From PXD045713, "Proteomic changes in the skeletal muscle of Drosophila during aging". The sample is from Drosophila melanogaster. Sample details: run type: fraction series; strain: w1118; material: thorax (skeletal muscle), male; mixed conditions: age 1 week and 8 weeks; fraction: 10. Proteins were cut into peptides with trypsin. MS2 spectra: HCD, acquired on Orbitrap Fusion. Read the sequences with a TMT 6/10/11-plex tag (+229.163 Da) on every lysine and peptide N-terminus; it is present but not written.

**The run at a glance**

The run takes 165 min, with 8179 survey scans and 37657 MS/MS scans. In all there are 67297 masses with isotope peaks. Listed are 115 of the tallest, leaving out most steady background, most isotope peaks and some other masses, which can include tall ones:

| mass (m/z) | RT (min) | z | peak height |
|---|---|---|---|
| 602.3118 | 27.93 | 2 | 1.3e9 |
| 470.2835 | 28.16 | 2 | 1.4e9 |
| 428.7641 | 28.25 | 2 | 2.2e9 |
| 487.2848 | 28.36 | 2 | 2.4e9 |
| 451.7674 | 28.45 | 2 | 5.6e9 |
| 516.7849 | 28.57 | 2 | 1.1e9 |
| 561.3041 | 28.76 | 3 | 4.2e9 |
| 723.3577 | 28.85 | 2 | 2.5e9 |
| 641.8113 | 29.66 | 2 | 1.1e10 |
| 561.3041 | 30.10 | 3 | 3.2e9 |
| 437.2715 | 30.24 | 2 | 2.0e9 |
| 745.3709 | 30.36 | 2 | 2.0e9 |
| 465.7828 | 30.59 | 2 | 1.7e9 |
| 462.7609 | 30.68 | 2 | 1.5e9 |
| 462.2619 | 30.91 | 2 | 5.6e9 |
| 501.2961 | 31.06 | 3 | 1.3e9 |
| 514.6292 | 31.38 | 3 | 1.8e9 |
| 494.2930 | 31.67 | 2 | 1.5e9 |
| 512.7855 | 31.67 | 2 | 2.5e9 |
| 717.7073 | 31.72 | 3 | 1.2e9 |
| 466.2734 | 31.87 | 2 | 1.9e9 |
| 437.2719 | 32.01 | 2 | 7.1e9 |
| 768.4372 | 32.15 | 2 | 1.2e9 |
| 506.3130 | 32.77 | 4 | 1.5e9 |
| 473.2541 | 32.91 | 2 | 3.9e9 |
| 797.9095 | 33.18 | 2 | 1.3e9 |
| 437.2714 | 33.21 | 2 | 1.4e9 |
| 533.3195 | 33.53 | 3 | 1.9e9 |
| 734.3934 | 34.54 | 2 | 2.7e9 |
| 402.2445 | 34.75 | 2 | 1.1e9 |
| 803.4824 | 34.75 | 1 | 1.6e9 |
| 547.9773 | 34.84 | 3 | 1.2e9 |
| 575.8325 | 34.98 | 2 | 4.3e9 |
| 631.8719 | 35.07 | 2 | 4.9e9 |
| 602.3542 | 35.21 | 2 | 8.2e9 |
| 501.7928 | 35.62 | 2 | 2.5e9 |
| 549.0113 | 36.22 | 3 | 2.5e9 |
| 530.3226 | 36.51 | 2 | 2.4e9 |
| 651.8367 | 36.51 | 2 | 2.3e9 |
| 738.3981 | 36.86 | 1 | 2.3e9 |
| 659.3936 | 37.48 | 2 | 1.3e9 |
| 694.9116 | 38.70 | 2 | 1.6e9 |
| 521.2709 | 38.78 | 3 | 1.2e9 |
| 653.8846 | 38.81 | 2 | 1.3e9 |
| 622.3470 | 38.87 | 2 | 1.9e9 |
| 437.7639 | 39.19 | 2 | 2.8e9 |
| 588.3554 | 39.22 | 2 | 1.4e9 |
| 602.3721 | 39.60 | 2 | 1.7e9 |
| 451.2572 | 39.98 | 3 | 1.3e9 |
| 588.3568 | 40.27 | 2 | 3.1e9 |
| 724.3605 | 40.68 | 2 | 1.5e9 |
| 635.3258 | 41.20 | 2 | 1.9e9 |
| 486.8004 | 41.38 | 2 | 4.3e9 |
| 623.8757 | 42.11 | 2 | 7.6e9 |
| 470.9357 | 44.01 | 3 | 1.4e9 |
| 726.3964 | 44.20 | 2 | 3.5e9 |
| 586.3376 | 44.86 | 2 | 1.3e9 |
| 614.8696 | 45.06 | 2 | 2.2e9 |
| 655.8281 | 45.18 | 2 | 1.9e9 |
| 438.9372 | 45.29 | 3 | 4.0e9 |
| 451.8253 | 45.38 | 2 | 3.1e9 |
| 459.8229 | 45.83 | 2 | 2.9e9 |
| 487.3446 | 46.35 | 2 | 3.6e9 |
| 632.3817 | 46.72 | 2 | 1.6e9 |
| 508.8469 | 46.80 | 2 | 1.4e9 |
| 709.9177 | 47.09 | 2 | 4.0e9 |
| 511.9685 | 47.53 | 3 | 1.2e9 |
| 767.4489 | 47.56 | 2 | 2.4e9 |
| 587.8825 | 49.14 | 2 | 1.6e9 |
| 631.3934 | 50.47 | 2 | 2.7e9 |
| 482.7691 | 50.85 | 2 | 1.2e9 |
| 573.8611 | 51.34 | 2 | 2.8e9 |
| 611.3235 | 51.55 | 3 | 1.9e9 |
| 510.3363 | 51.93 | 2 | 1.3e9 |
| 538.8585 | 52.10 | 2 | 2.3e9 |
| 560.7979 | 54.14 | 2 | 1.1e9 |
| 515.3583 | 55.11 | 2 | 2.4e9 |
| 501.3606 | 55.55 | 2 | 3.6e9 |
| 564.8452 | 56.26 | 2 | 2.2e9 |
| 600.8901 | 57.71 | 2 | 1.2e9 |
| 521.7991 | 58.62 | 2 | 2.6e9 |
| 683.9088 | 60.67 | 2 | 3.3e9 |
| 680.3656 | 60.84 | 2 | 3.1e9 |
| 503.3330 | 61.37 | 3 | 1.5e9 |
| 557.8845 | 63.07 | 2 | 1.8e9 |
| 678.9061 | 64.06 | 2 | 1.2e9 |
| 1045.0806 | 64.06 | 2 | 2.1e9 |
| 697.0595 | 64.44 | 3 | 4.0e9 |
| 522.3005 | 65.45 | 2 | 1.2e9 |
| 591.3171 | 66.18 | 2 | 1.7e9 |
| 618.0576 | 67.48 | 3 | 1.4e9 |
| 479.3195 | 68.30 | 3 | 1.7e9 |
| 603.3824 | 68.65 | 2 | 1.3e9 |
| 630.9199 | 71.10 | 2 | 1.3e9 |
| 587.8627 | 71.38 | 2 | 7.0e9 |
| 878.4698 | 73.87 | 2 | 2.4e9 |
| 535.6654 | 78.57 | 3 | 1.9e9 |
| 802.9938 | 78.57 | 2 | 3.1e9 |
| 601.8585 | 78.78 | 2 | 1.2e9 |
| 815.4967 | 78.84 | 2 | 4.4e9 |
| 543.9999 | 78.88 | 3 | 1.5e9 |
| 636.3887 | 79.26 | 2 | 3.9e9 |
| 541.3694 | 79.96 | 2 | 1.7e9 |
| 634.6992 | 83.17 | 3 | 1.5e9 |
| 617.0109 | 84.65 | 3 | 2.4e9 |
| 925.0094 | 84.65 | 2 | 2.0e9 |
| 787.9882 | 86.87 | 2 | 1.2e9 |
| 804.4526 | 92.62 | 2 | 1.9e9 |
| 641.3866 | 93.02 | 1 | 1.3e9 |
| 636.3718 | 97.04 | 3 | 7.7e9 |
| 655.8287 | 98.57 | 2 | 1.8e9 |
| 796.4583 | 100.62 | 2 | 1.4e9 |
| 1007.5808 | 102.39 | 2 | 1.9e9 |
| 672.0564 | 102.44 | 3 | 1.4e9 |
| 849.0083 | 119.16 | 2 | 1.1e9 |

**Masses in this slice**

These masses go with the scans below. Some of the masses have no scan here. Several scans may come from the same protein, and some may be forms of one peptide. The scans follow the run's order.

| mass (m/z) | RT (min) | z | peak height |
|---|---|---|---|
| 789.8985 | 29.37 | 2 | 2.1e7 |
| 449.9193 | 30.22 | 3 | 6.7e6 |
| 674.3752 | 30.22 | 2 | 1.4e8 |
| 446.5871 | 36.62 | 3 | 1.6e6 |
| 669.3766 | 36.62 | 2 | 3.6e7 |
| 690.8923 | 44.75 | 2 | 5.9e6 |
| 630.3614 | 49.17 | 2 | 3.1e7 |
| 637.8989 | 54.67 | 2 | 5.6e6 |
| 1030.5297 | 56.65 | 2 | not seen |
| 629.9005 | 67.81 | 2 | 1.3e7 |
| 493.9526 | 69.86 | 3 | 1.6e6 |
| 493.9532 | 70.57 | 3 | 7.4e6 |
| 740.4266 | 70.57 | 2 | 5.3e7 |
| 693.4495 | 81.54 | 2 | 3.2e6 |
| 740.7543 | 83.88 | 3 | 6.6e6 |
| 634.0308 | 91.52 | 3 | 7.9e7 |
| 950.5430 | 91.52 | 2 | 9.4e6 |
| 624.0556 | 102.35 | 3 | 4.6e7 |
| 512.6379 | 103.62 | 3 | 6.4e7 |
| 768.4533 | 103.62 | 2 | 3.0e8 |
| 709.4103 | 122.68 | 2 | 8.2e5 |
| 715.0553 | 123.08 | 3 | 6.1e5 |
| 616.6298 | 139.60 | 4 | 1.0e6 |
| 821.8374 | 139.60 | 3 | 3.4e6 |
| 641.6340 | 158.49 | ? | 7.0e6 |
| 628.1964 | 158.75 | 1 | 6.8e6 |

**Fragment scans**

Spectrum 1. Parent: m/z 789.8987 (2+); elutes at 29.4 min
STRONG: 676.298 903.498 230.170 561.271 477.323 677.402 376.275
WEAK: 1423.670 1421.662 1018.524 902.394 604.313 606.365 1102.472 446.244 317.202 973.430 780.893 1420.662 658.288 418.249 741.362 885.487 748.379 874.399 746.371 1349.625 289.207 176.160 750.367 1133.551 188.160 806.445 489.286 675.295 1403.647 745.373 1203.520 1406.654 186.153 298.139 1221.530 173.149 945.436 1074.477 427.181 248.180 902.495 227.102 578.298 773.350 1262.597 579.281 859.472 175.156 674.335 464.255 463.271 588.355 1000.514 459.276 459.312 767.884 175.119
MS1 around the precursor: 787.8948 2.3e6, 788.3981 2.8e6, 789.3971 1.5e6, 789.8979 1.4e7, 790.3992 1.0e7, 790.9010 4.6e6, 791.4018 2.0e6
Ranked matches: {"SEDDPEAETK": "very high"}
Source protein: Serine/threonine-protein phosphatase 4 regulatory subunit 2 (PPP4R2r, Q9W2U4)
Fragment annotation: {"y1": 376.275, "y2": 477.323, "y3": 606.365, "y4": 677.402, "y5": 806.445, "y6": 903.498, "y7": 1018.524, "y8": 1133.551, "y9": 1262.597, "b1": 317.202, "b2": 446.244, "b3": 561.271, "b4": 676.298, "b5": 773.350, "b6": 902.394, "b7": 973.430, "b8": 1102.472, "b9": 1203.520, "y2-H2O": 459.312, "y3-H2O": 588.355, "y6-H2O": 885.487, "y7-H2O": 1000.514, "b4-H2O": 658.288, "a1": 289.207, "a2": 418.249, "a6": 874.399, "a7": 945.436, "a8": 1074.477, "prec-H2O(2+)": 780.893, "internal-PE": 227.102, "internal-PEA": 298.139, "internal-PEAE": 427.181, "cleaved tag": 230.170}

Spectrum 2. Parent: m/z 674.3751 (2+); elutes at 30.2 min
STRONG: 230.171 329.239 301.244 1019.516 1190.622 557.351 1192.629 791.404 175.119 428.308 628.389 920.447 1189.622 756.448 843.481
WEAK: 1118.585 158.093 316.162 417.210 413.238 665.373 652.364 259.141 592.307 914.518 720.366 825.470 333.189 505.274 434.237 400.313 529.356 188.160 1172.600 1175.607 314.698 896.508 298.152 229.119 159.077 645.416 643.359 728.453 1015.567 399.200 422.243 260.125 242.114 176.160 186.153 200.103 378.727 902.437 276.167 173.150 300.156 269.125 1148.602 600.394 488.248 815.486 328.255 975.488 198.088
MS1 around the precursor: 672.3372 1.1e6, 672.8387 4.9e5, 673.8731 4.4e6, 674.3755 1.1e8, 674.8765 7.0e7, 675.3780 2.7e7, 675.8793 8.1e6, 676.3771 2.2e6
Ranked matches: {"VVEAQSATGTR": "very high"}
Source protein: FI07923p (Karybeta3, Q9VN44)
Fragment annotation: {"y1": 175.119, "y2": 276.167, "y3": 333.189, "y4": 434.237, "y5": 505.274, "y6": 592.307, "y7": 720.366, "y8": 791.404, "y9": 920.447, "y10": 1019.516, "b1": 329.239, "b2": 428.308, "b3": 557.351, "b4": 628.389, "b5": 756.448, "b6": 843.481, "b7": 914.518, "b8": 1015.567, "y1-NH3": 158.093, "y2-NH3": 259.141, "y3-NH3": 316.162, "y4-NH3": 417.210, "y5-NH3": 488.248, "y9-H2O": 902.437, "b6-H2O": 825.470, "b7-H2O": 896.508, "a1": 301.244, "a2": 400.313, "a3": 529.356, "a4": 600.394, "a5": 728.453, "a6": 815.486, "prec-H2O(2+)": 665.373, "internal-SA": 159.077, "internal-AQ": 200.103, "internal-VE": 229.119, "internal-SAT-H2O": 242.114, "internal-SAT": 260.125, "internal-VEA": 300.156, "cleaved tag": 230.171}

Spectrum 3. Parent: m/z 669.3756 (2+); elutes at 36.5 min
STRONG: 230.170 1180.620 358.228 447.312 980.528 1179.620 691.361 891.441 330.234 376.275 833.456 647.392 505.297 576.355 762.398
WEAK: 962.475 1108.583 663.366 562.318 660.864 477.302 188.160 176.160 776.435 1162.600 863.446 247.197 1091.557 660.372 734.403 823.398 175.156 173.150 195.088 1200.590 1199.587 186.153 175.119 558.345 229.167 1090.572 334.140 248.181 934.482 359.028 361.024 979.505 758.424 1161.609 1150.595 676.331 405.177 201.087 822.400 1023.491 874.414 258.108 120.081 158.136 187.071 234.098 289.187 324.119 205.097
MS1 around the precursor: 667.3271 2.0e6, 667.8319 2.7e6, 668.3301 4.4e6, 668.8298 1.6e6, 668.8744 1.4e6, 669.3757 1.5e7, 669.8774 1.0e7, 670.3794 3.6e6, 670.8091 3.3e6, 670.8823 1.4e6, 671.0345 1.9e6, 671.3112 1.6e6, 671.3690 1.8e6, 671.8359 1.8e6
Ranked matches: {"QFGEAEAK": "very high"}
Source protein: Iron-sulfur cluster assembly 2 homolog, mitochondrial (Dmel\CG13623, Q9VC65)
Fragment annotation: {"y1": 376.275, "y2": 447.312, "y3": 576.355, "y4": 647.392, "y5": 776.435, "y6": 833.456, "y7": 980.528, "b1": 358.228, "b2": 505.297, "b3": 562.318, "b4": 691.361, "b5": 762.398, "b6": 891.441, "b7": 962.475, "y3-H2O": 558.345, "y5-H2O": 758.424, "b6-NH3": 874.414, "a1": 330.234, "a2": 477.302, "a4": 663.366, "a5": 734.403, "a6": 863.446, "a7": 934.482, "prec-H2O(2+)": 660.372, "prec-NH3(2+)": 660.864, "internal-GE": 187.071, "internal-EA": 201.087, "internal-FG": 205.097, "internal-GEA": 258.108, "internal-FGE": 334.140, "internal-FGEA": 405.177, "F immonium": 120.081, "cleaved tag": 230.170}

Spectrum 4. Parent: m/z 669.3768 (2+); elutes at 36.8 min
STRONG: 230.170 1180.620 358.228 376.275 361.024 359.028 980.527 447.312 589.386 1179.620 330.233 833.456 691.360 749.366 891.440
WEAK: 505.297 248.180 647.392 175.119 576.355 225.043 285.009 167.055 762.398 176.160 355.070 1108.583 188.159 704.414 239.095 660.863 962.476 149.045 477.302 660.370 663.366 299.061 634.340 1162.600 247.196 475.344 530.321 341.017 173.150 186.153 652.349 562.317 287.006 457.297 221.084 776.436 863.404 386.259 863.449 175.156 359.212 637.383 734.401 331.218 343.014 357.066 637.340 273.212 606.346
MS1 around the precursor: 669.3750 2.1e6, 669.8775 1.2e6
The same precursor as scan 3 and at about the same time. The peaks in common include scan 3's b7, y1, y2, y3, y4, y5, y6 and y7.
Ranked matches: {"QFGEAEAK": "very high"}
Source protein: Iron-sulfur cluster assembly 2 homolog, mitochondrial (Dmel\CG13623, Q9VC65)
Fragment annotation: {"y1": 376.275, "y2": 447.312, "y3": 576.355, "y4": 647.392, "y5": 776.436, "y6": 833.456, "y7": 980.527, "b1": 358.228, "b2": 505.297, "b3": 562.317, "b4": 691.360, "b5": 762.398, "b6": 891.440, "b7": 962.476, "a1": 330.233, "a2": 477.302, "a4": 663.366, "a5": 734.401, "a6": 863.449, "prec-H2O(2+)": 660.370, "prec-NH3(2+)": 660.863, "cleaved tag": 230.170}

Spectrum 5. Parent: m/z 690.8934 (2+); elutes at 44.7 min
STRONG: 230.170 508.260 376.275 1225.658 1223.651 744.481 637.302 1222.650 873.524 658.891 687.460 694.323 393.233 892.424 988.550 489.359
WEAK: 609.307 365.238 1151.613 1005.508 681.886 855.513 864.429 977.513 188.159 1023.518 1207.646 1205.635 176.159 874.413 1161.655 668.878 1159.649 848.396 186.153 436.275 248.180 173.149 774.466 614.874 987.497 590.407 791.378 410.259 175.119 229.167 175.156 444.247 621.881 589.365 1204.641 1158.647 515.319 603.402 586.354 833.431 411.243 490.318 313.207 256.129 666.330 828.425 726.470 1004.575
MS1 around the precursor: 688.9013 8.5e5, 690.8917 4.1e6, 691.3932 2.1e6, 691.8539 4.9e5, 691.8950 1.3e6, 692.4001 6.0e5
Ranked matches: {"YDEGPTLK": "very high"}
Source protein: Probable glucosamine 6-phosphate N-acetyltransferase (Gnpnat, Q9VAI0)
Fragment annotation: {"y1": 376.275, "y2": 489.359, "y3": 590.407, "y4": 687.460, "y5": 744.481, "y6": 873.524, "y7": 988.550, "b1": 393.233, "b2": 508.260, "b3": 637.302, "b4": 694.323, "b5": 791.378, "b6": 892.424, "b7": 1005.508, "y5-H2O": 726.470, "y6-H2O": 855.513, "b6-H2O": 874.413, "b7-H2O": 987.497, "a1": 365.238, "a3": 609.307, "a4": 666.330, "a6": 864.429, "a7": 977.513, "prec-H2O(2+)": 681.886, "internal-GPT": 256.129, "cleaved tag": 230.170}

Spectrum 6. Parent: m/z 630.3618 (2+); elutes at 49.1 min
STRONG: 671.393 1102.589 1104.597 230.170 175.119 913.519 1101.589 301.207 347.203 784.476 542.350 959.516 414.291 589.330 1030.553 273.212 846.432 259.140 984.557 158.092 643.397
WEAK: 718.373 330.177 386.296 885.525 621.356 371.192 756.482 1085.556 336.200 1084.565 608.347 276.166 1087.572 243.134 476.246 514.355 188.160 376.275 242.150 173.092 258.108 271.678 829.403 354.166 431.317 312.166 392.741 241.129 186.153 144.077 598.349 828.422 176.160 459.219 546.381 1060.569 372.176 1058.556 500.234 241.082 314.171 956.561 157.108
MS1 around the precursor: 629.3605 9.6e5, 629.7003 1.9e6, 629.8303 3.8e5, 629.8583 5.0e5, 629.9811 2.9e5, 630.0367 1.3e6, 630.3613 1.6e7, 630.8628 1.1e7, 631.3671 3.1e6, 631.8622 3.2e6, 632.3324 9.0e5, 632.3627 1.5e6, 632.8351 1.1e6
Ranked matches: {"ALQELEATR": "very high"}
Source protein: Protein hook (hook, Q24185)
Fragment annotation: {"y1": 175.119, "y2": 276.166, "y3": 347.203, "y4": 476.246, "y5": 589.330, "y6": 718.373, "y7": 846.432, "y8": 959.516, "b1": 301.207, "b2": 414.291, "b3": 542.350, "b4": 671.393, "b5": 784.476, "b6": 913.519, "b7": 984.557, "y1-H2O": 157.108, "y1-NH3": 158.092, "y2-NH3": 259.140, "y3-NH3": 330.177, "y4-NH3": 459.219, "y7-H2O": 828.422, "y7-NH3": 829.403, "a1": 273.212, "a2": 386.296, "a3": 514.355, "a4": 643.397, "a5": 756.482, "a6": 885.525, "a7": 956.561, "prec-H2O(2+)": 621.356, "internal-AT": 173.092, "internal-LQ": 242.150, "internal-EL": 243.134, "internal-QE": 258.108, "internal-LEA": 314.171, "internal-ELE-H2O": 354.166, "internal-LQE": 371.192, "internal-ELE": 372.176, "internal-QELE": 500.234, "cleaved tag": 230.170}

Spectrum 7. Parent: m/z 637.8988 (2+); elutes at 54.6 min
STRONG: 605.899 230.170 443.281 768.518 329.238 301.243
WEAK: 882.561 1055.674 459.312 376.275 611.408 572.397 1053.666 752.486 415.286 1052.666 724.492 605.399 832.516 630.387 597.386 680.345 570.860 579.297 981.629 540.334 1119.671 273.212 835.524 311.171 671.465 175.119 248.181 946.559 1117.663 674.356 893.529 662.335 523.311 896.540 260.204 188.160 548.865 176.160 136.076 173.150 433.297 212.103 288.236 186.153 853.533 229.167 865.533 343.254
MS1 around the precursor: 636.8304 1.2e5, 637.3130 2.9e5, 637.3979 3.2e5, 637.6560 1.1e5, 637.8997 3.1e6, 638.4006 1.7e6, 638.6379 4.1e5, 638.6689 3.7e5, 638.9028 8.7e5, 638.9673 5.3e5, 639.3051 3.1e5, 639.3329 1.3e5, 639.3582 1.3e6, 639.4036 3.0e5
Ranked matches: {"VNPVLM[Oxidation]K": "very high"}
Source protein: Probable cytochrome P450 12b2, mitochondrial (Cyp12b2, Q9V8M2)
Fragment annotation: {"y1": 376.275, "y2": 523.311, "y5": 832.516, "y6": 946.559, "b1": 329.238, "b2": 443.281, "b3": 540.334, "b5": 752.486, "y2-CH4SO": 459.312, "y3-CH4SO": 572.397, "y4-CH4SO": 671.465, "y5-CH4SO": 768.518, "y6-CH4SO": 882.561, "b6-CH4SO": 835.524, "a1": 301.243, "a2": 415.286, "a5": 724.492, "prec-CH4SO(2+)": 605.899, "internal-NPV": 311.171, "cleaved tag": 230.170}

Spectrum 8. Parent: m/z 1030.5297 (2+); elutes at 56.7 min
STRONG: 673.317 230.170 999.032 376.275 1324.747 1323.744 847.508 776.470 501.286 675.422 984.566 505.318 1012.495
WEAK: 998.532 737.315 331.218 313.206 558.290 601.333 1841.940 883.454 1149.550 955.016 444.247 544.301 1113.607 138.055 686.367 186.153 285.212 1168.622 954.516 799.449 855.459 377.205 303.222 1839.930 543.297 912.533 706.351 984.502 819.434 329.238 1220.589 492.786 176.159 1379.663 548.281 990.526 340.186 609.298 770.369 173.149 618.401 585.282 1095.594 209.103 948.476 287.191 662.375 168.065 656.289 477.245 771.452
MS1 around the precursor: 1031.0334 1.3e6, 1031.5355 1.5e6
Ranked matches: {"M[Oxidation]MNDPLEHATGIEK": "very high"}
Source protein: RH49324p (COX5B, Q86NN8)
Fragment annotation: {"y1": 376.275, "y2": 505.318, "y3": 618.401, "y4": 675.422, "y5": 776.470, "y6": 847.508, "y7": 984.566, "y7(2+)": 492.786, "y8": 1113.607, "y10": 1323.744, "y10(2+)": 662.375, "b1": 377.205, "b4": 737.315, "y8-H2O": 1095.594, "b2-CH4SO": 444.247, "b3-CH4SO": 558.290, "b4-CH4SO": 673.317, "b5-CH4SO": 770.369, "b6-CH4SO": 883.454, "b7-CH4SO": 1012.495, "b8-CH4SO": 1149.550, "b9-CH4SO": 1220.589, "prec-CH4SO(2+)": 998.532, "internal-PLE": 340.186, "internal-PLEH": 477.245, "internal-PLEHA": 548.281, "cleaved tag": 230.170, "y10 iso1": 1324.747}

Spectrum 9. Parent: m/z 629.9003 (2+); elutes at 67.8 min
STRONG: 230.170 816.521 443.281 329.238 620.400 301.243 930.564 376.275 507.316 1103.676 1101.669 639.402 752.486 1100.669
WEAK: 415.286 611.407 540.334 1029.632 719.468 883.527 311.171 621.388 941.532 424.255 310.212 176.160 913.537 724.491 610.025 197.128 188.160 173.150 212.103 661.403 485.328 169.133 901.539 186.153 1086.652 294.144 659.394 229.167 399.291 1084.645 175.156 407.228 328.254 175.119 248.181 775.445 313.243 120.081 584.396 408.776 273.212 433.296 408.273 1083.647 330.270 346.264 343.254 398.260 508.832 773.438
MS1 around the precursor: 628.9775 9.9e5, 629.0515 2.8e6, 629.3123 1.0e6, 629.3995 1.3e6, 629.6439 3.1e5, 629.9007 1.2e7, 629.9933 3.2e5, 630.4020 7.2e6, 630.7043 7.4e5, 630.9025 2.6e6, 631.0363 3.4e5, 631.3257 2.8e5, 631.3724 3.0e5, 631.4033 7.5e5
Compared with scan 7, the neutral mass is about 16.00 Da lighter. The peaks in common include scan 7's b1, b2, b3, b5 and y1. Moved by the same mass: scan 7's y2 to 507.316, y5 to 816.521, y6 to 930.564.
Ranked matches: {"VNPVLMK": "very high"}
Source protein: Probable cytochrome P450 12b2, mitochondrial (Cyp12b2, Q9V8M2)
Fragment annotation: {"y1": 376.275, "y2": 507.316, "y3": 620.400, "y4": 719.468, "y5": 816.521, "y6": 930.564, "b1": 329.238, "b2": 443.281, "b3": 540.334, "b4": 639.402, "b5": 752.486, "b6": 883.527, "y6-NH3": 913.537, "a1": 301.243, "a2": 415.286, "a4": 611.407, "a5": 724.491, "prec-NH3(2+)": 621.388, "internal-PV-CO": 169.133, "internal-PV": 197.128, "internal-NP": 212.103, "internal-PVL": 310.212, "internal-NPV": 311.171, "internal-NPVL": 424.255, "cleaved tag": 230.170}

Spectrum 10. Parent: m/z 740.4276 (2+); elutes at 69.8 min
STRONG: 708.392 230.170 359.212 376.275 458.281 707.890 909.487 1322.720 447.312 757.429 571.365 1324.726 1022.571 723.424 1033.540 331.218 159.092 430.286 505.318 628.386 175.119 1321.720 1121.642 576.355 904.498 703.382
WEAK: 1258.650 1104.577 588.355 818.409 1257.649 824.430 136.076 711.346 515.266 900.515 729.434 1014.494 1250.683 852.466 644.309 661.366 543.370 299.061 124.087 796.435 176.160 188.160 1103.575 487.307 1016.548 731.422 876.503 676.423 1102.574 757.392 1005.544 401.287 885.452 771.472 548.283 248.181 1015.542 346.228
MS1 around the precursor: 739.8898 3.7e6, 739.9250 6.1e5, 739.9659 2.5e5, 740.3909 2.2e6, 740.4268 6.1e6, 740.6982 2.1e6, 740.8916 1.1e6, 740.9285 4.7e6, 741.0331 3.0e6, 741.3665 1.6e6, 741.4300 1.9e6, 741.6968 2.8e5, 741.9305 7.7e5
Ranked matches: {"EVLGEFEAK": "very high"}
Source protein: GH16740p (GstT4, Q8MRM0)
Fragment annotation: {"y1": 376.275, "y2": 447.312, "y3": 576.355, "y4": 723.424, "y5": 852.466, "y6": 909.487, "y7": 1022.571, "y8": 1121.642, "b1": 359.212, "b2": 458.281, "b3": 571.365, "b4": 628.386, "b5": 757.429, "b6": 904.498, "b7": 1033.540, "b8": 1104.577, "y7-NH3": 1005.544, "a1": 331.218, "a2": 430.286, "a3": 543.370, "a5": 729.434, "a6": 876.503, "prec-H2O(2+)": 731.422, "cleaved tag": 230.170}
Another precursor seems to contribute: M[Oxidation]SDELQEIIR, 2+, precursor 739.89. Ions: y1 175.119, y3 401.287, y6 771.472, y7 900.515, y8 1015.542, y9 1102.574

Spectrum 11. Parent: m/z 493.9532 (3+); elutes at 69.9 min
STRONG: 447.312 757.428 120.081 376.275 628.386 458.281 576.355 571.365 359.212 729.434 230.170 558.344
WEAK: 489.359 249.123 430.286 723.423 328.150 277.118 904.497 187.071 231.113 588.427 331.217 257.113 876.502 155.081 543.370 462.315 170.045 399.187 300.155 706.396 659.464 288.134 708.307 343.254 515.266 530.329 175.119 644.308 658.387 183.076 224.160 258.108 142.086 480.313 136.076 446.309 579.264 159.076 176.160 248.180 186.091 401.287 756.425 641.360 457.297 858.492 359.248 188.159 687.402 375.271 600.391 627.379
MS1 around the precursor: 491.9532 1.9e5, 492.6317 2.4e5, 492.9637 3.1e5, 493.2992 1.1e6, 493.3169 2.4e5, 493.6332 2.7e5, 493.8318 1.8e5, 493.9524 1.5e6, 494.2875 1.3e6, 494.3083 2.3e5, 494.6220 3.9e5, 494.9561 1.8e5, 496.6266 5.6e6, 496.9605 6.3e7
The same neutral mass as scan 10, at another charge and at about the same time. The peaks in common include that scan's b3, b4, b5, b6, y1, y2, y3 and y4.
Ranked matches: {"EVLGEFEAK": "very high"}
Source protein: GH16740p (GstT4, Q8MRM0)
Fragment annotation: {"y1": 376.275, "y2": 447.312, "y2(2+)": 224.160, "y3": 576.355, "y4": 723.423, "b1": 359.212, "b2": 458.281, "b3": 571.365, "b4": 628.386, "b5": 757.428, "b6": 904.497, "y1-NH3": 359.248, "y3-H2O": 558.344, "y4-NH3": 706.396, "a1": 331.217, "a2": 430.286, "a3": 543.370, "a4": 600.391, "a5": 729.434, "a6": 876.502, "internal-GE-CO": 159.076, "internal-GE": 187.071, "internal-EF-CO": 249.123, "internal-EF": 277.118, "internal-LGE": 300.155, "F immonium": 120.081, "cleaved tag": 230.170}

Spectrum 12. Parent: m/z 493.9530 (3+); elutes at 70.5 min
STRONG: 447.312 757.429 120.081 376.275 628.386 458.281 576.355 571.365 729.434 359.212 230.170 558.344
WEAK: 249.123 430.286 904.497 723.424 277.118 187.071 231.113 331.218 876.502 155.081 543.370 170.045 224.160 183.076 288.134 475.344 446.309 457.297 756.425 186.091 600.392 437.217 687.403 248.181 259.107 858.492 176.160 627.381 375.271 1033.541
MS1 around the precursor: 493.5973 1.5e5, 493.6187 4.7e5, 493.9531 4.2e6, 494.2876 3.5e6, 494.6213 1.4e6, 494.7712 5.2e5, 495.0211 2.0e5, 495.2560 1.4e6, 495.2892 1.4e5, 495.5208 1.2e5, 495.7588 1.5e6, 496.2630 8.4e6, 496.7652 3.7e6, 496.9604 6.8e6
The same precursor as scan 11. Recurring here: that scan's b4, b5, b6, y1, y2, y2(2+), y3 and y4.
Ranked matches: {"EVLGEFEAK": "very high"}
Source protein: GH16740p (GstT4, Q8MRM0)
Fragment annotation: {"y1": 376.275, "y2": 447.312, "y2(2+)": 224.160, "y3": 576.355, "y4": 723.424, "b1": 359.212, "b2": 458.281, "b3": 571.365, "b4": 628.386, "b5": 757.429, "b6": 904.497, "b7": 1033.541, "y3-H2O": 558.344, "a1": 331.218, "a2": 430.286, "a3": 543.370, "a4": 600.392, "a5": 729.434, "a6": 876.502, "internal-GE": 187.071, "internal-EF-CO": 249.123, "internal-EF-H2O": 259.107, "internal-EF": 277.118, "F immonium": 120.081, "cleaved tag": 230.170}

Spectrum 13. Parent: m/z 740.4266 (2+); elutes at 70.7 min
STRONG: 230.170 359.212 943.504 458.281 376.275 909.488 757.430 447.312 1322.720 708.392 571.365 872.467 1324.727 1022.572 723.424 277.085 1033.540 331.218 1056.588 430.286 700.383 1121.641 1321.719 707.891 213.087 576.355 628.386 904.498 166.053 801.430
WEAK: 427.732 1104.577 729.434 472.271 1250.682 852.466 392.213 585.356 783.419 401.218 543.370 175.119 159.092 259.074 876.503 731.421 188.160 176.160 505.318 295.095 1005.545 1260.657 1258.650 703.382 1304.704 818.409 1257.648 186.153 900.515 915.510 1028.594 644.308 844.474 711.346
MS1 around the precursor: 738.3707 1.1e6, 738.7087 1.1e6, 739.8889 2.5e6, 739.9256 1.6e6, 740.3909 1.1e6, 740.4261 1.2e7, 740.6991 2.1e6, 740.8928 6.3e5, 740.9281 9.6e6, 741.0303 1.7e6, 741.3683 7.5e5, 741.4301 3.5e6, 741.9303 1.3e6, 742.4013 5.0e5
Same neutral mass as scan 11, at another charge. Shared peaks include that scan's b3, b4, b5, b6, y1, y2, y3 and y4.
Ranked matches: {"EVLGEFEAK": "very high"}
Source protein: GH16740p (GstT4, Q8MRM0)
Fragment annotation: {"y1": 376.275, "y2": 447.312, "y3": 576.355, "y4": 723.424, "y5": 852.466, "y6": 909.488, "y7": 1022.572, "y8": 1121.641, "b1": 359.212, "b2": 458.281, "b3": 571.365, "b4": 628.386, "b5": 757.430, "b6": 904.498, "b7": 1033.540, "b8": 1104.577, "y7-NH3": 1005.545, "a1": 331.218, "a2": 430.286, "a3": 543.370, "a5": 729.434, "a6": 876.503, "prec-H2O(2+)": 731.421, "cleaved tag": 230.170}

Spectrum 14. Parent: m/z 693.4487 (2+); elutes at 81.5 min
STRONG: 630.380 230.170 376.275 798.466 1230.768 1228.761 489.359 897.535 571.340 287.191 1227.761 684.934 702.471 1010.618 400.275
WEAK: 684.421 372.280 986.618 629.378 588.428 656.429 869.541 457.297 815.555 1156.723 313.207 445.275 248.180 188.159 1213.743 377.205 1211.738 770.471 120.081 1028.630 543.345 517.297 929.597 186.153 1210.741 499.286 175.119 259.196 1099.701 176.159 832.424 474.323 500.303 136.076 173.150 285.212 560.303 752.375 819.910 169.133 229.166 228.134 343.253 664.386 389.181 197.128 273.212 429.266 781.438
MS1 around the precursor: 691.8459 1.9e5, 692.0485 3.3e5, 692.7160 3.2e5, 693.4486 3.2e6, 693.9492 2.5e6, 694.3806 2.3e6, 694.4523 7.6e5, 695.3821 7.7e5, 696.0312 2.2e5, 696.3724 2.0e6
Ranked matches: {"GLGNLNVLK": "very high"}
Source protein: Connectin (Con, Q01819)
Fragment annotation: {"y1": 376.275, "y2": 489.359, "y3": 588.428, "y4": 702.471, "y5": 815.555, "y6": 929.597, "y7": 986.618, "y8": 1099.701, "b1": 287.191, "b2": 400.275, "b3": 457.297, "b4": 571.340, "b5": 684.421, "b6": 798.466, "b7": 897.535, "b8": 1010.618, "b6-NH3": 781.438, "a1": 259.196, "a2": 372.280, "a4": 543.345, "a5": 656.429, "a6": 770.471, "a7": 869.541, "prec-NH3(2+)": 684.934, "internal-NL": 228.134, "cleaved tag": 230.170}

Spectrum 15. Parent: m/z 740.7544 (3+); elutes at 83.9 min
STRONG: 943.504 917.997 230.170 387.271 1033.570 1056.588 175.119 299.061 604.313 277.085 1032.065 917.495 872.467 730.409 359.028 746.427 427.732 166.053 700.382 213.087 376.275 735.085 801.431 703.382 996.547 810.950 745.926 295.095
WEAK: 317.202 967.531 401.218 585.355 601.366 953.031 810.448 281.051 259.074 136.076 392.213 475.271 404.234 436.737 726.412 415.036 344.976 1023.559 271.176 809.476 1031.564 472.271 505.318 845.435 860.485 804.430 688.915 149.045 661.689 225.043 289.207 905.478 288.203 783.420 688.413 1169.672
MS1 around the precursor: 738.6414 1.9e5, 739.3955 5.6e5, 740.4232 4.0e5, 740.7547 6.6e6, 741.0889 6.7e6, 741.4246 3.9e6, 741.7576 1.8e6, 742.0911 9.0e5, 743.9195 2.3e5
Ranked matches: {"SSAEVTTLKDEVDVLR": "very high"}
Source protein: Protein hook (hook, Q24185)
Fragment annotation: {"y1": 175.119, "y2": 288.203, "y3": 387.271, "y5": 601.366, "y6": 730.409, "y7": 845.435, "b1": 317.202, "b2": 404.234, "b3": 475.271, "b4": 604.313, "b5": 703.382, "b6": 804.430, "b7": 905.478, "b9(2+)": 688.413, "b10(2+)": 745.926, "b11(2+)": 810.448, "b13(2+)": 917.495, "y2-NH3": 271.176, "a1": 289.207, "prec-NH3(3+)": 735.085, "cleaved tag": 230.170, "b9(2+) iso1": 688.915, "b10(2+) iso1": 746.427, "b11(2+) iso1": 810.950}

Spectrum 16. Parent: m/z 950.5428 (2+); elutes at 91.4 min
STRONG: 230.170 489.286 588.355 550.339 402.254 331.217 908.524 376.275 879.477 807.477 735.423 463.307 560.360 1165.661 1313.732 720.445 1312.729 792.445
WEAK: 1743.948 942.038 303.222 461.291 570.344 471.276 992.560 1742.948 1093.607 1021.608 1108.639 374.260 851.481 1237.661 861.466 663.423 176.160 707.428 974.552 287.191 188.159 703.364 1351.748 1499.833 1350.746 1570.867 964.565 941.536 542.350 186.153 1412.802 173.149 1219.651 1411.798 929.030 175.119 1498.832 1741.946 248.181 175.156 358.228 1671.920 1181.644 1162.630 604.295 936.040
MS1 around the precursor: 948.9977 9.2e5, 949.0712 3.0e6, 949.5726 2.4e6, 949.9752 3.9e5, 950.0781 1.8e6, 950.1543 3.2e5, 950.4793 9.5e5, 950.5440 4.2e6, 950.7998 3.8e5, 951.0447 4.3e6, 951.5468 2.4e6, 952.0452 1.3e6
Ranked matches: {"TASVFGSITSGISSK": "very high"}
Source protein: Uncharacterized protein, isoform M (Dmel\CG5174, A1ZB79)
Fragment annotation: {"y1": 376.275, "y2": 463.307, "y3": 550.339, "y4": 663.423, "y5": 720.445, "y6": 807.477, "y7": 908.524, "y8": 1021.608, "y9": 1108.639, "y10": 1165.661, "y11": 1312.729, "y12": 1411.798, "y13": 1498.832, "b1": 331.217, "b2": 402.254, "b3": 489.286, "b4": 588.355, "b5": 735.423, "b6": 792.445, "b7": 879.477, "b8": 992.560, "b9": 1093.607, "b11": 1237.661, "b12": 1350.746, "b3-H2O": 471.276, "b4-H2O": 570.344, "b7-H2O": 861.466, "b8-H2O": 974.552, "b10-H2O": 1162.630, "b11-H2O": 1219.651, "a1": 303.222, "a2": 374.260, "a3": 461.291, "a4": 560.360, "a5": 707.428, "a7": 851.481, "a8": 964.565, "prec-H2O(2+)": 941.536, "prec-NH3(2+)": 942.038, "cleaved tag": 230.170, "y11 iso1": 1313.732, "b12 iso1": 1351.748, "y12 iso1": 1412.802, "y13 iso1": 1499.833}

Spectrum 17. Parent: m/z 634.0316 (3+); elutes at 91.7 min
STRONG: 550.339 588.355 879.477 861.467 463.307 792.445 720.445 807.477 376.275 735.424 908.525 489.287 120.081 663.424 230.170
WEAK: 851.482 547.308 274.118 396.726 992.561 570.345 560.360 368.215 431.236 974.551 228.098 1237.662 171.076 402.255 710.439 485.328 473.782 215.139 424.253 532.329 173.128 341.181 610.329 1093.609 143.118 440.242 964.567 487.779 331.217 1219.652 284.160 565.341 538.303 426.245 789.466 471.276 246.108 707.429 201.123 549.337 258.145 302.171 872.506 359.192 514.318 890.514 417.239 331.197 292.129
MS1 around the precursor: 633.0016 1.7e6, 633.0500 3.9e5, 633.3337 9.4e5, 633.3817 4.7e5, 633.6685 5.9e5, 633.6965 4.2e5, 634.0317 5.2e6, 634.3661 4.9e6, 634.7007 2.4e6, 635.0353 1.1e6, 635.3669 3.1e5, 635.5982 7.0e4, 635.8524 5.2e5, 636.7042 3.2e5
Same neutral mass as scan 16, at another charge and at about the same time. Recurring here: that scan's b11, y1, y2, y3, y4, y5, y6 and y7.
Ranked matches: {"TASVFGSITSGISSK": "very high"}
Source protein: Uncharacterized protein, isoform M (Dmel\CG5174, A1ZB79)
Fragment annotation: {"y1": 376.275, "y2": 463.307, "y3": 550.339, "y4": 663.424, "y5": 720.445, "y6": 807.477, "y7": 908.525, "b1": 331.217, "b2": 402.255, "b3": 489.287, "b4": 588.355, "b5": 735.424, "b6": 792.445, "b7": 879.477, "b8": 992.561, "b9": 1093.609, "b11": 1237.662, "y3-H2O": 532.329, "y6-H2O": 789.466, "y7-H2O": 890.514, "b3-H2O": 471.276, "b4-H2O": 570.345, "b7-H2O": 861.467, "b8-H2O": 974.551, "b11-H2O": 1219.652, "a4": 560.360, "a5": 707.429, "a7": 851.482, "a8": 964.567, "internal-SI-CO": 173.128, "internal-SI": 201.123, "internal-IT": 215.139, "internal-TSG-H2O": 228.098, "internal-TSG": 246.108, "internal-ASV": 258.145, "internal-FGS-H2O": 274.118, "internal-SIT-H2O": 284.160, "internal-FGS": 292.129, "internal-SIT": 302.171, "internal-GSIT": 359.192, "F immonium": 120.081, "cleaved tag": 230.170}

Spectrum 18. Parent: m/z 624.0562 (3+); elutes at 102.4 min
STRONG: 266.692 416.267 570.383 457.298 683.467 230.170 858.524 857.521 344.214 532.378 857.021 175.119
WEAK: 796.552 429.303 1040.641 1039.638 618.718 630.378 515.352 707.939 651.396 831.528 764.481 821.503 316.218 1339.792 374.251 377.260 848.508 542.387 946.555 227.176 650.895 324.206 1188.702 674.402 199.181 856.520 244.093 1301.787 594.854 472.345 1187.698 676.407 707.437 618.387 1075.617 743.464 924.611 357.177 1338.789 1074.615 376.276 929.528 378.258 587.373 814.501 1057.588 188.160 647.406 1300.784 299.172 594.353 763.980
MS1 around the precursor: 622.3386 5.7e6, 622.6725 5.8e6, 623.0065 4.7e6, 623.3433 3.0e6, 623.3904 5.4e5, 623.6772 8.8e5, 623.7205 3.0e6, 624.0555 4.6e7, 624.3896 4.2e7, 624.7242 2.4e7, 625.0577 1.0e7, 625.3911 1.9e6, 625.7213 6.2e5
Ranked matches: {"NILVVSTIDPGRK": "high"}
Source protein: Serine/threonine-protein phosphatase 4 regulatory subunit 2 (PPP4R2r, Q9W2U4)
Fragment annotation: {"y1": 376.276, "y2": 532.378, "y2(2+)": 266.692, "y10": 1300.784, "y10(2+)": 650.895, "y11(2+)": 707.437, "y12(2+)": 763.980, "b1": 344.214, "b2": 457.298, "b3": 570.383, "b11": 1338.789, "y2-NH3": 515.352, "a1": 316.218, "a2": 429.303, "a3": 542.387, "prec-NH3(3+)": 618.387, "internal-IL-CO": 199.181, "internal-IL": 227.176, "cleaved tag": 230.170, "y10(2+) iso1": 651.396, "y10 iso1": 1301.787}

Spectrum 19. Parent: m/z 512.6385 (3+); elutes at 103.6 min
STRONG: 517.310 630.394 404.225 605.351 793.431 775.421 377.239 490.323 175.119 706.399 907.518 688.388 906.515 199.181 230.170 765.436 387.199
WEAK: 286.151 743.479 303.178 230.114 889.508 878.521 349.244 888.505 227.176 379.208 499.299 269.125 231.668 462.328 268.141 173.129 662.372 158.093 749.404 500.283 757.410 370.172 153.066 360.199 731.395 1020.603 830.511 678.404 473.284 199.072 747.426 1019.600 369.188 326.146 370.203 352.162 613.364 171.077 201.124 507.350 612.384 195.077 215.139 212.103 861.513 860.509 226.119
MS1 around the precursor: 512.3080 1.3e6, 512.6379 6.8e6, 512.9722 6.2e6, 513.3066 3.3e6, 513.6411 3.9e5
Ranked matches: {"FIDTSLLITQR": "very high"}
Source protein: Mitochondrial import inner membrane translocase subunit Tim8 (Tim8, Q9Y1A3)
Fragment annotation: {"y1": 175.119, "y2": 303.178, "y3": 404.225, "y4": 517.310, "y5": 630.394, "y6": 743.479, "y7": 830.511, "b1": 377.239, "b2": 490.323, "b3": 605.351, "b4": 706.399, "b5": 793.431, "b6": 906.515, "b7": 1019.600, "y1-NH3": 158.093, "y2-NH3": 286.151, "y3-NH3": 387.199, "y4-H2O": 499.299, "y4-NH3": 500.283, "y5-H2O": 612.384, "y5-NH3": 613.364, "b4-H2O": 688.388, "b5-H2O": 775.421, "b6-H2O": 888.505, "a1": 349.244, "a2": 462.328, "a4": 678.404, "a5": 765.436, "a6": 878.521, "internal-SL-CO": 173.129, "internal-LL-CO": 199.181, "internal-SL": 201.124, "internal-TQ-H2O": 212.103, "internal-IT": 215.139, "internal-LL": 227.176, "internal-TQ": 230.114, "cleaved tag": 230.170, "b6-H2O iso1": 889.508, "b6 iso1": 907.518}

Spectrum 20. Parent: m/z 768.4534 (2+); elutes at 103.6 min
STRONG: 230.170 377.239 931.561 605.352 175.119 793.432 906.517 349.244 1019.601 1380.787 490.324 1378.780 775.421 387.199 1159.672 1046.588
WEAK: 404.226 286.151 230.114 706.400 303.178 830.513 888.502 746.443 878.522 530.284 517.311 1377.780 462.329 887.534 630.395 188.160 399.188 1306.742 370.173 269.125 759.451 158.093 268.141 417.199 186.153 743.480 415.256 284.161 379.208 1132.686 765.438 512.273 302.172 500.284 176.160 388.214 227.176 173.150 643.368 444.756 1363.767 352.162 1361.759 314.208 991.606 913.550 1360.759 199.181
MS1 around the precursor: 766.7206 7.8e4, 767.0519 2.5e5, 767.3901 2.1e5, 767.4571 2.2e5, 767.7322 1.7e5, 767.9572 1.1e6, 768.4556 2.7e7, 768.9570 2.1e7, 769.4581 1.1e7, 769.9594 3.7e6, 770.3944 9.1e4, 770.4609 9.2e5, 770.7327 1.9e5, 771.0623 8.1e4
The same neutral mass as scan 19, at another charge and at about the same time. The peaks in common include scan 19's b7, y1, y2, y3, y4, y5, y6 and y7.
Ranked matches: {"FIDTSLLITQR": "very high"}
Source protein: Mitochondrial import inner membrane translocase subunit Tim8 (Tim8, Q9Y1A3)
Fragment annotation: {"y1": 175.119, "y2": 303.178, "y3": 404.226, "y4": 517.311, "y5": 630.395, "y6": 743.480, "y7": 830.513, "y8": 931.561, "y9": 1046.588, "y10": 1159.672, "b1": 377.239, "b2": 490.324, "b3": 605.352, "b4": 706.400, "b5": 793.432, "b6": 906.517, "b7": 1019.601, "b8": 1132.686, "y1-NH3": 158.093, "y2-NH3": 286.151, "y3-NH3": 387.199, "y4-NH3": 500.284, "y8-H2O": 913.550, "b5-H2O": 775.421, "b6-H2O": 888.502, "a1": 349.244, "a2": 462.329, "a5": 765.438, "a6": 878.522, "a7": 991.606, "prec-H2O(2+)": 759.451, "internal-LL-CO": 199.181, "internal-LL": 227.176, "internal-TQ": 230.114, "internal-TSL-H2O": 284.161, "internal-TSL": 302.172, "internal-SLL": 314.208, "internal-TSLL": 415.256, "internal-IDTS": 417.199, "cleaved tag": 230.170}

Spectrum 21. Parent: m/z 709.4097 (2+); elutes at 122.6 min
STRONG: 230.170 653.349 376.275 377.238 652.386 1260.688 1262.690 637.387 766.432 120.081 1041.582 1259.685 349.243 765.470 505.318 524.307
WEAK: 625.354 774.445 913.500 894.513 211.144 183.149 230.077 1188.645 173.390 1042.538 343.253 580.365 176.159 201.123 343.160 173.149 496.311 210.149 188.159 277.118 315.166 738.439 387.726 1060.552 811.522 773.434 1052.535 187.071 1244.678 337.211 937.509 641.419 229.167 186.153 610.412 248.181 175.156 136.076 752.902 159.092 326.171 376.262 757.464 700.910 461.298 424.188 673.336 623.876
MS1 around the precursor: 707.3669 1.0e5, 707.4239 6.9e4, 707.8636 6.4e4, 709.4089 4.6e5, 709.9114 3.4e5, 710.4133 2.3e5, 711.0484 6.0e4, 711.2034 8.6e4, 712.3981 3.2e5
Ranked matches: {"FFEIFEK": "very high"}
Source protein: Inositol hexakisphosphate and diphosphoinositol-pentakisphosphate kinase (l(1)G0196, Q9VR59)
Fragment annotation: {"y1": 376.275, "y2": 505.318, "y3": 652.386, "y4": 765.470, "y5": 894.513, "y6": 1041.582, "b1": 377.238, "b2": 524.307, "b3": 653.349, "b4": 766.432, "b5": 913.500, "b6": 1042.538, "a1": 349.243, "a2": 496.311, "a3": 625.354, "a4": 738.439, "internal-FE": 277.118, "F immonium": 120.081, "cleaved tag": 230.170}

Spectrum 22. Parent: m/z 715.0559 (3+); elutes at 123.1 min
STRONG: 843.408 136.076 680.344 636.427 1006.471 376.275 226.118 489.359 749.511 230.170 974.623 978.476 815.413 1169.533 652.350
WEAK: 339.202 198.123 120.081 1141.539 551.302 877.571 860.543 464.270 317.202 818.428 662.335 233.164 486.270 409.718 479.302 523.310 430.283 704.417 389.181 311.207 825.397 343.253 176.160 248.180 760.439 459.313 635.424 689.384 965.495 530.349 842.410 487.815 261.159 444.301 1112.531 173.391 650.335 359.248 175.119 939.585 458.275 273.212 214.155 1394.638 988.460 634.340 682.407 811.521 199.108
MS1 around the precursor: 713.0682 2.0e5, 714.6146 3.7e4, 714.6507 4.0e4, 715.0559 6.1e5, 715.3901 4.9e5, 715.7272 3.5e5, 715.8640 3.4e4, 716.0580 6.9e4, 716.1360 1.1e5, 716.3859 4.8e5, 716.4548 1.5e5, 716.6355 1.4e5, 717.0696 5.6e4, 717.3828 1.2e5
Ranked matches: {"SFSEYYYPQIFLK": "very high"}
Source protein: Glutathione S transferase D10, isoform A (GstD10, Q9VGA1)
Fragment annotation: {"y1": 376.275, "y2": 489.359, "y3": 636.427, "y4": 749.511, "y5": 877.571, "y6": 974.623, "y6(2+)": 487.815, "b1": 317.202, "b2": 464.270, "b3": 551.302, "b4": 680.344, "b5": 843.408, "b6": 1006.471, "b7": 1169.533, "b9": 1394.638, "y1-NH3": 359.248, "y5-NH3": 860.543, "y6-NH3(2+)": 479.302, "b4-H2O": 662.335, "b5-H2O": 825.397, "b6-H2O": 988.460, "a3": 523.310, "a4": 652.350, "a5": 815.413, "a6": 978.476, "a7": 1141.539, "internal-PQ-CO": 198.123, "internal-PQ": 226.118, "internal-IF-CO": 233.164, "internal-IF": 261.159, "internal-PQI": 339.202, "internal-YPQ": 389.181, "internal-PQIF": 486.270, "F immonium": 120.081, "Y immonium": 136.076, "cleaved tag": 230.170}

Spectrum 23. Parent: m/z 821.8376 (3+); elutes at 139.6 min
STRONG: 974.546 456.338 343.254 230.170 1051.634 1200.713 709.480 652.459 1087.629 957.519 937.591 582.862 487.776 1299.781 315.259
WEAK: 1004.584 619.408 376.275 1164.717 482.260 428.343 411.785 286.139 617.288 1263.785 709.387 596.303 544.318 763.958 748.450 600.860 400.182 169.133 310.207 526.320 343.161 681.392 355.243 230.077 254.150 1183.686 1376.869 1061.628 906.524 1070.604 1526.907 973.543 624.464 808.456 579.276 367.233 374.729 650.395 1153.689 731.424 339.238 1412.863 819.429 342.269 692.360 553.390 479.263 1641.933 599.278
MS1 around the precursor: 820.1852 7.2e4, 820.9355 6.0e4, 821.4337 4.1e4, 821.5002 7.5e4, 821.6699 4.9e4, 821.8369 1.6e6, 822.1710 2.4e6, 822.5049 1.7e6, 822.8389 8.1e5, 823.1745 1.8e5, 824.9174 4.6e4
Ranked matches: {"LLPVGLDNLVLIPEESRK": "very high"}
Source protein: Protein hu-li tai shao (hts, Q02645)
Fragment annotation: {"y1": 376.275, "y3": 619.408, "y3(2+)": 310.207, "y4": 748.450, "y4(2+)": 374.729, "y6": 974.546, "y6(2+)": 487.776, "y7": 1087.629, "y7(2+)": 544.318, "y8": 1200.713, "y8(2+)": 600.860, "y9": 1299.781, "y9(2+)": 650.395, "y10": 1412.863, "y11": 1526.907, "y11(2+)": 763.958, "y12": 1641.933, "y14(2+)": 906.524, "y16(2+)": 1004.584, "b1": 343.254, "b2": 456.338, "b3": 553.390, "b4": 652.459, "b5": 709.480, "b7": 937.591, "b8": 1051.634, "b9": 1164.717, "b10": 1263.785, "b11": 1376.869, "y4-NH3": 731.424, "y6-NH3": 957.519, "y6-NH3(2+)": 479.263, "y7-NH3": 1070.604, "y8-NH3": 1183.686, "a1": 315.259, "a2": 428.343, "a4": 624.464, "internal-DN": 230.077, "internal-PVG": 254.150, "internal-GLD": 286.139, "internal-LDN": 343.161, "internal-LPVG": 367.233, "internal-GLDN": 400.182, "internal-PVGLD": 482.260, "internal-PVGLDN": 596.303, "internal-PEESR": 599.278, "cleaved tag": 230.170}

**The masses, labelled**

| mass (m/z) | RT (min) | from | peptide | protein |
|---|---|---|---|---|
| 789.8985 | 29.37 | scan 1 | SEDDPEAETK | PPP4R2r |
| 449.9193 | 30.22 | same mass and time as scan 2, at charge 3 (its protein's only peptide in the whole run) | VVEAQSATGTR | Karybeta3 (rests on one peptide) |
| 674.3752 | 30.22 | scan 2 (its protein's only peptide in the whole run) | VVEAQSATGTR | Karybeta3 (rests on one peptide) |
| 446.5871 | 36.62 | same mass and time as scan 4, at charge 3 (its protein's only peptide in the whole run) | QFGEAEAK | Iron-sulfur cluster assembly 2 homolog, mitochondrial (Q9VC65) (rests on one peptide) |
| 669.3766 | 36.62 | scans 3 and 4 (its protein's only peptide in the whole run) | QFGEAEAK | Iron-sulfur cluster assembly 2 homolog, mitochondrial (Q9VC65) (rests on one peptide) |
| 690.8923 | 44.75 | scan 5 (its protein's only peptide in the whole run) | YDEGPTLK | Gnpnat (rests on one peptide) |
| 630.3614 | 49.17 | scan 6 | ALQELEATR | hook |
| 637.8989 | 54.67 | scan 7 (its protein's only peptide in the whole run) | VNPVLM[Oxidation]K | Cyp12b2 (rests on one peptide) |
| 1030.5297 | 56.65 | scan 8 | M[Oxidation]MNDPLEHATGIEK | COX5B |
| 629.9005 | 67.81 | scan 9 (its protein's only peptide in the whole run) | VNPVLMK | Cyp12b2 (rests on one peptide) |
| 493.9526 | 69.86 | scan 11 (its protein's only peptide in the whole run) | EVLGEFEAK | GstT4 (rests on one peptide) |
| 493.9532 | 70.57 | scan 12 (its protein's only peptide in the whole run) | EVLGEFEAK | GstT4 (rests on one peptide) |
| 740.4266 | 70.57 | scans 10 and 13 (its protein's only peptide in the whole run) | EVLGEFEAK | GstT4 (rests on one peptide) |
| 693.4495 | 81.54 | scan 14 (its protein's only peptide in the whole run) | GLGNLNVLK | Con (rests on one peptide) |
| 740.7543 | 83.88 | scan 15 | SSAEVTTLKDEVDVLR | hook |
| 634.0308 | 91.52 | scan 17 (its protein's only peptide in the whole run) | TASVFGSITSGISSK | Uncharacterized protein, isoform M (A1ZB79) (rests on one peptide) |
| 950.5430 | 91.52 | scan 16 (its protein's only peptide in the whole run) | TASVFGSITSGISSK | Uncharacterized protein, isoform M (A1ZB79) (rests on one peptide) |
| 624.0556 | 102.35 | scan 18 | NILVVSTIDPGRK | PPP4R2r |
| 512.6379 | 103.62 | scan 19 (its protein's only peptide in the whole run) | FIDTSLLITQR | Tim8 (rests on one peptide) |
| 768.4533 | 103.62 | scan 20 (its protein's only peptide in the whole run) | FIDTSLLITQR | Tim8 (rests on one peptide) |
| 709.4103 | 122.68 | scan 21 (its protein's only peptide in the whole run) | FFEIFEK | l(1)G0196 (rests on one peptide) |
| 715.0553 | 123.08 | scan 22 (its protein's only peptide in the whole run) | SFSEYYYPQIFLK | GstD10 (rests on one peptide) |
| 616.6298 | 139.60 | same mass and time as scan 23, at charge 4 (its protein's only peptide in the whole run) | LLPVGLDNLVLIPEESRK | hts (rests on one peptide) |
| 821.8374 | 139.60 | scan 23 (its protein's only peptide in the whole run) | LLPVGLDNLVLIPEESRK | hts (rests on one peptide) |
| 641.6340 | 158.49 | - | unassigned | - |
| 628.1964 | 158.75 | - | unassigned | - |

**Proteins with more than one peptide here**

- Scans 1 and 18: 2 peptides of Serine/threonine-protein phosphatase 4 regulatory subunit 2 (PPP4R2r, Q9W2U4). These scans cover residues 133-145 and 431-440 of its 609 residues.
- Scans 6 and 15: 2 peptides of Protein hook (hook, Q24185). These scans cover residues 150-158 and 299-314 of its 679 residues.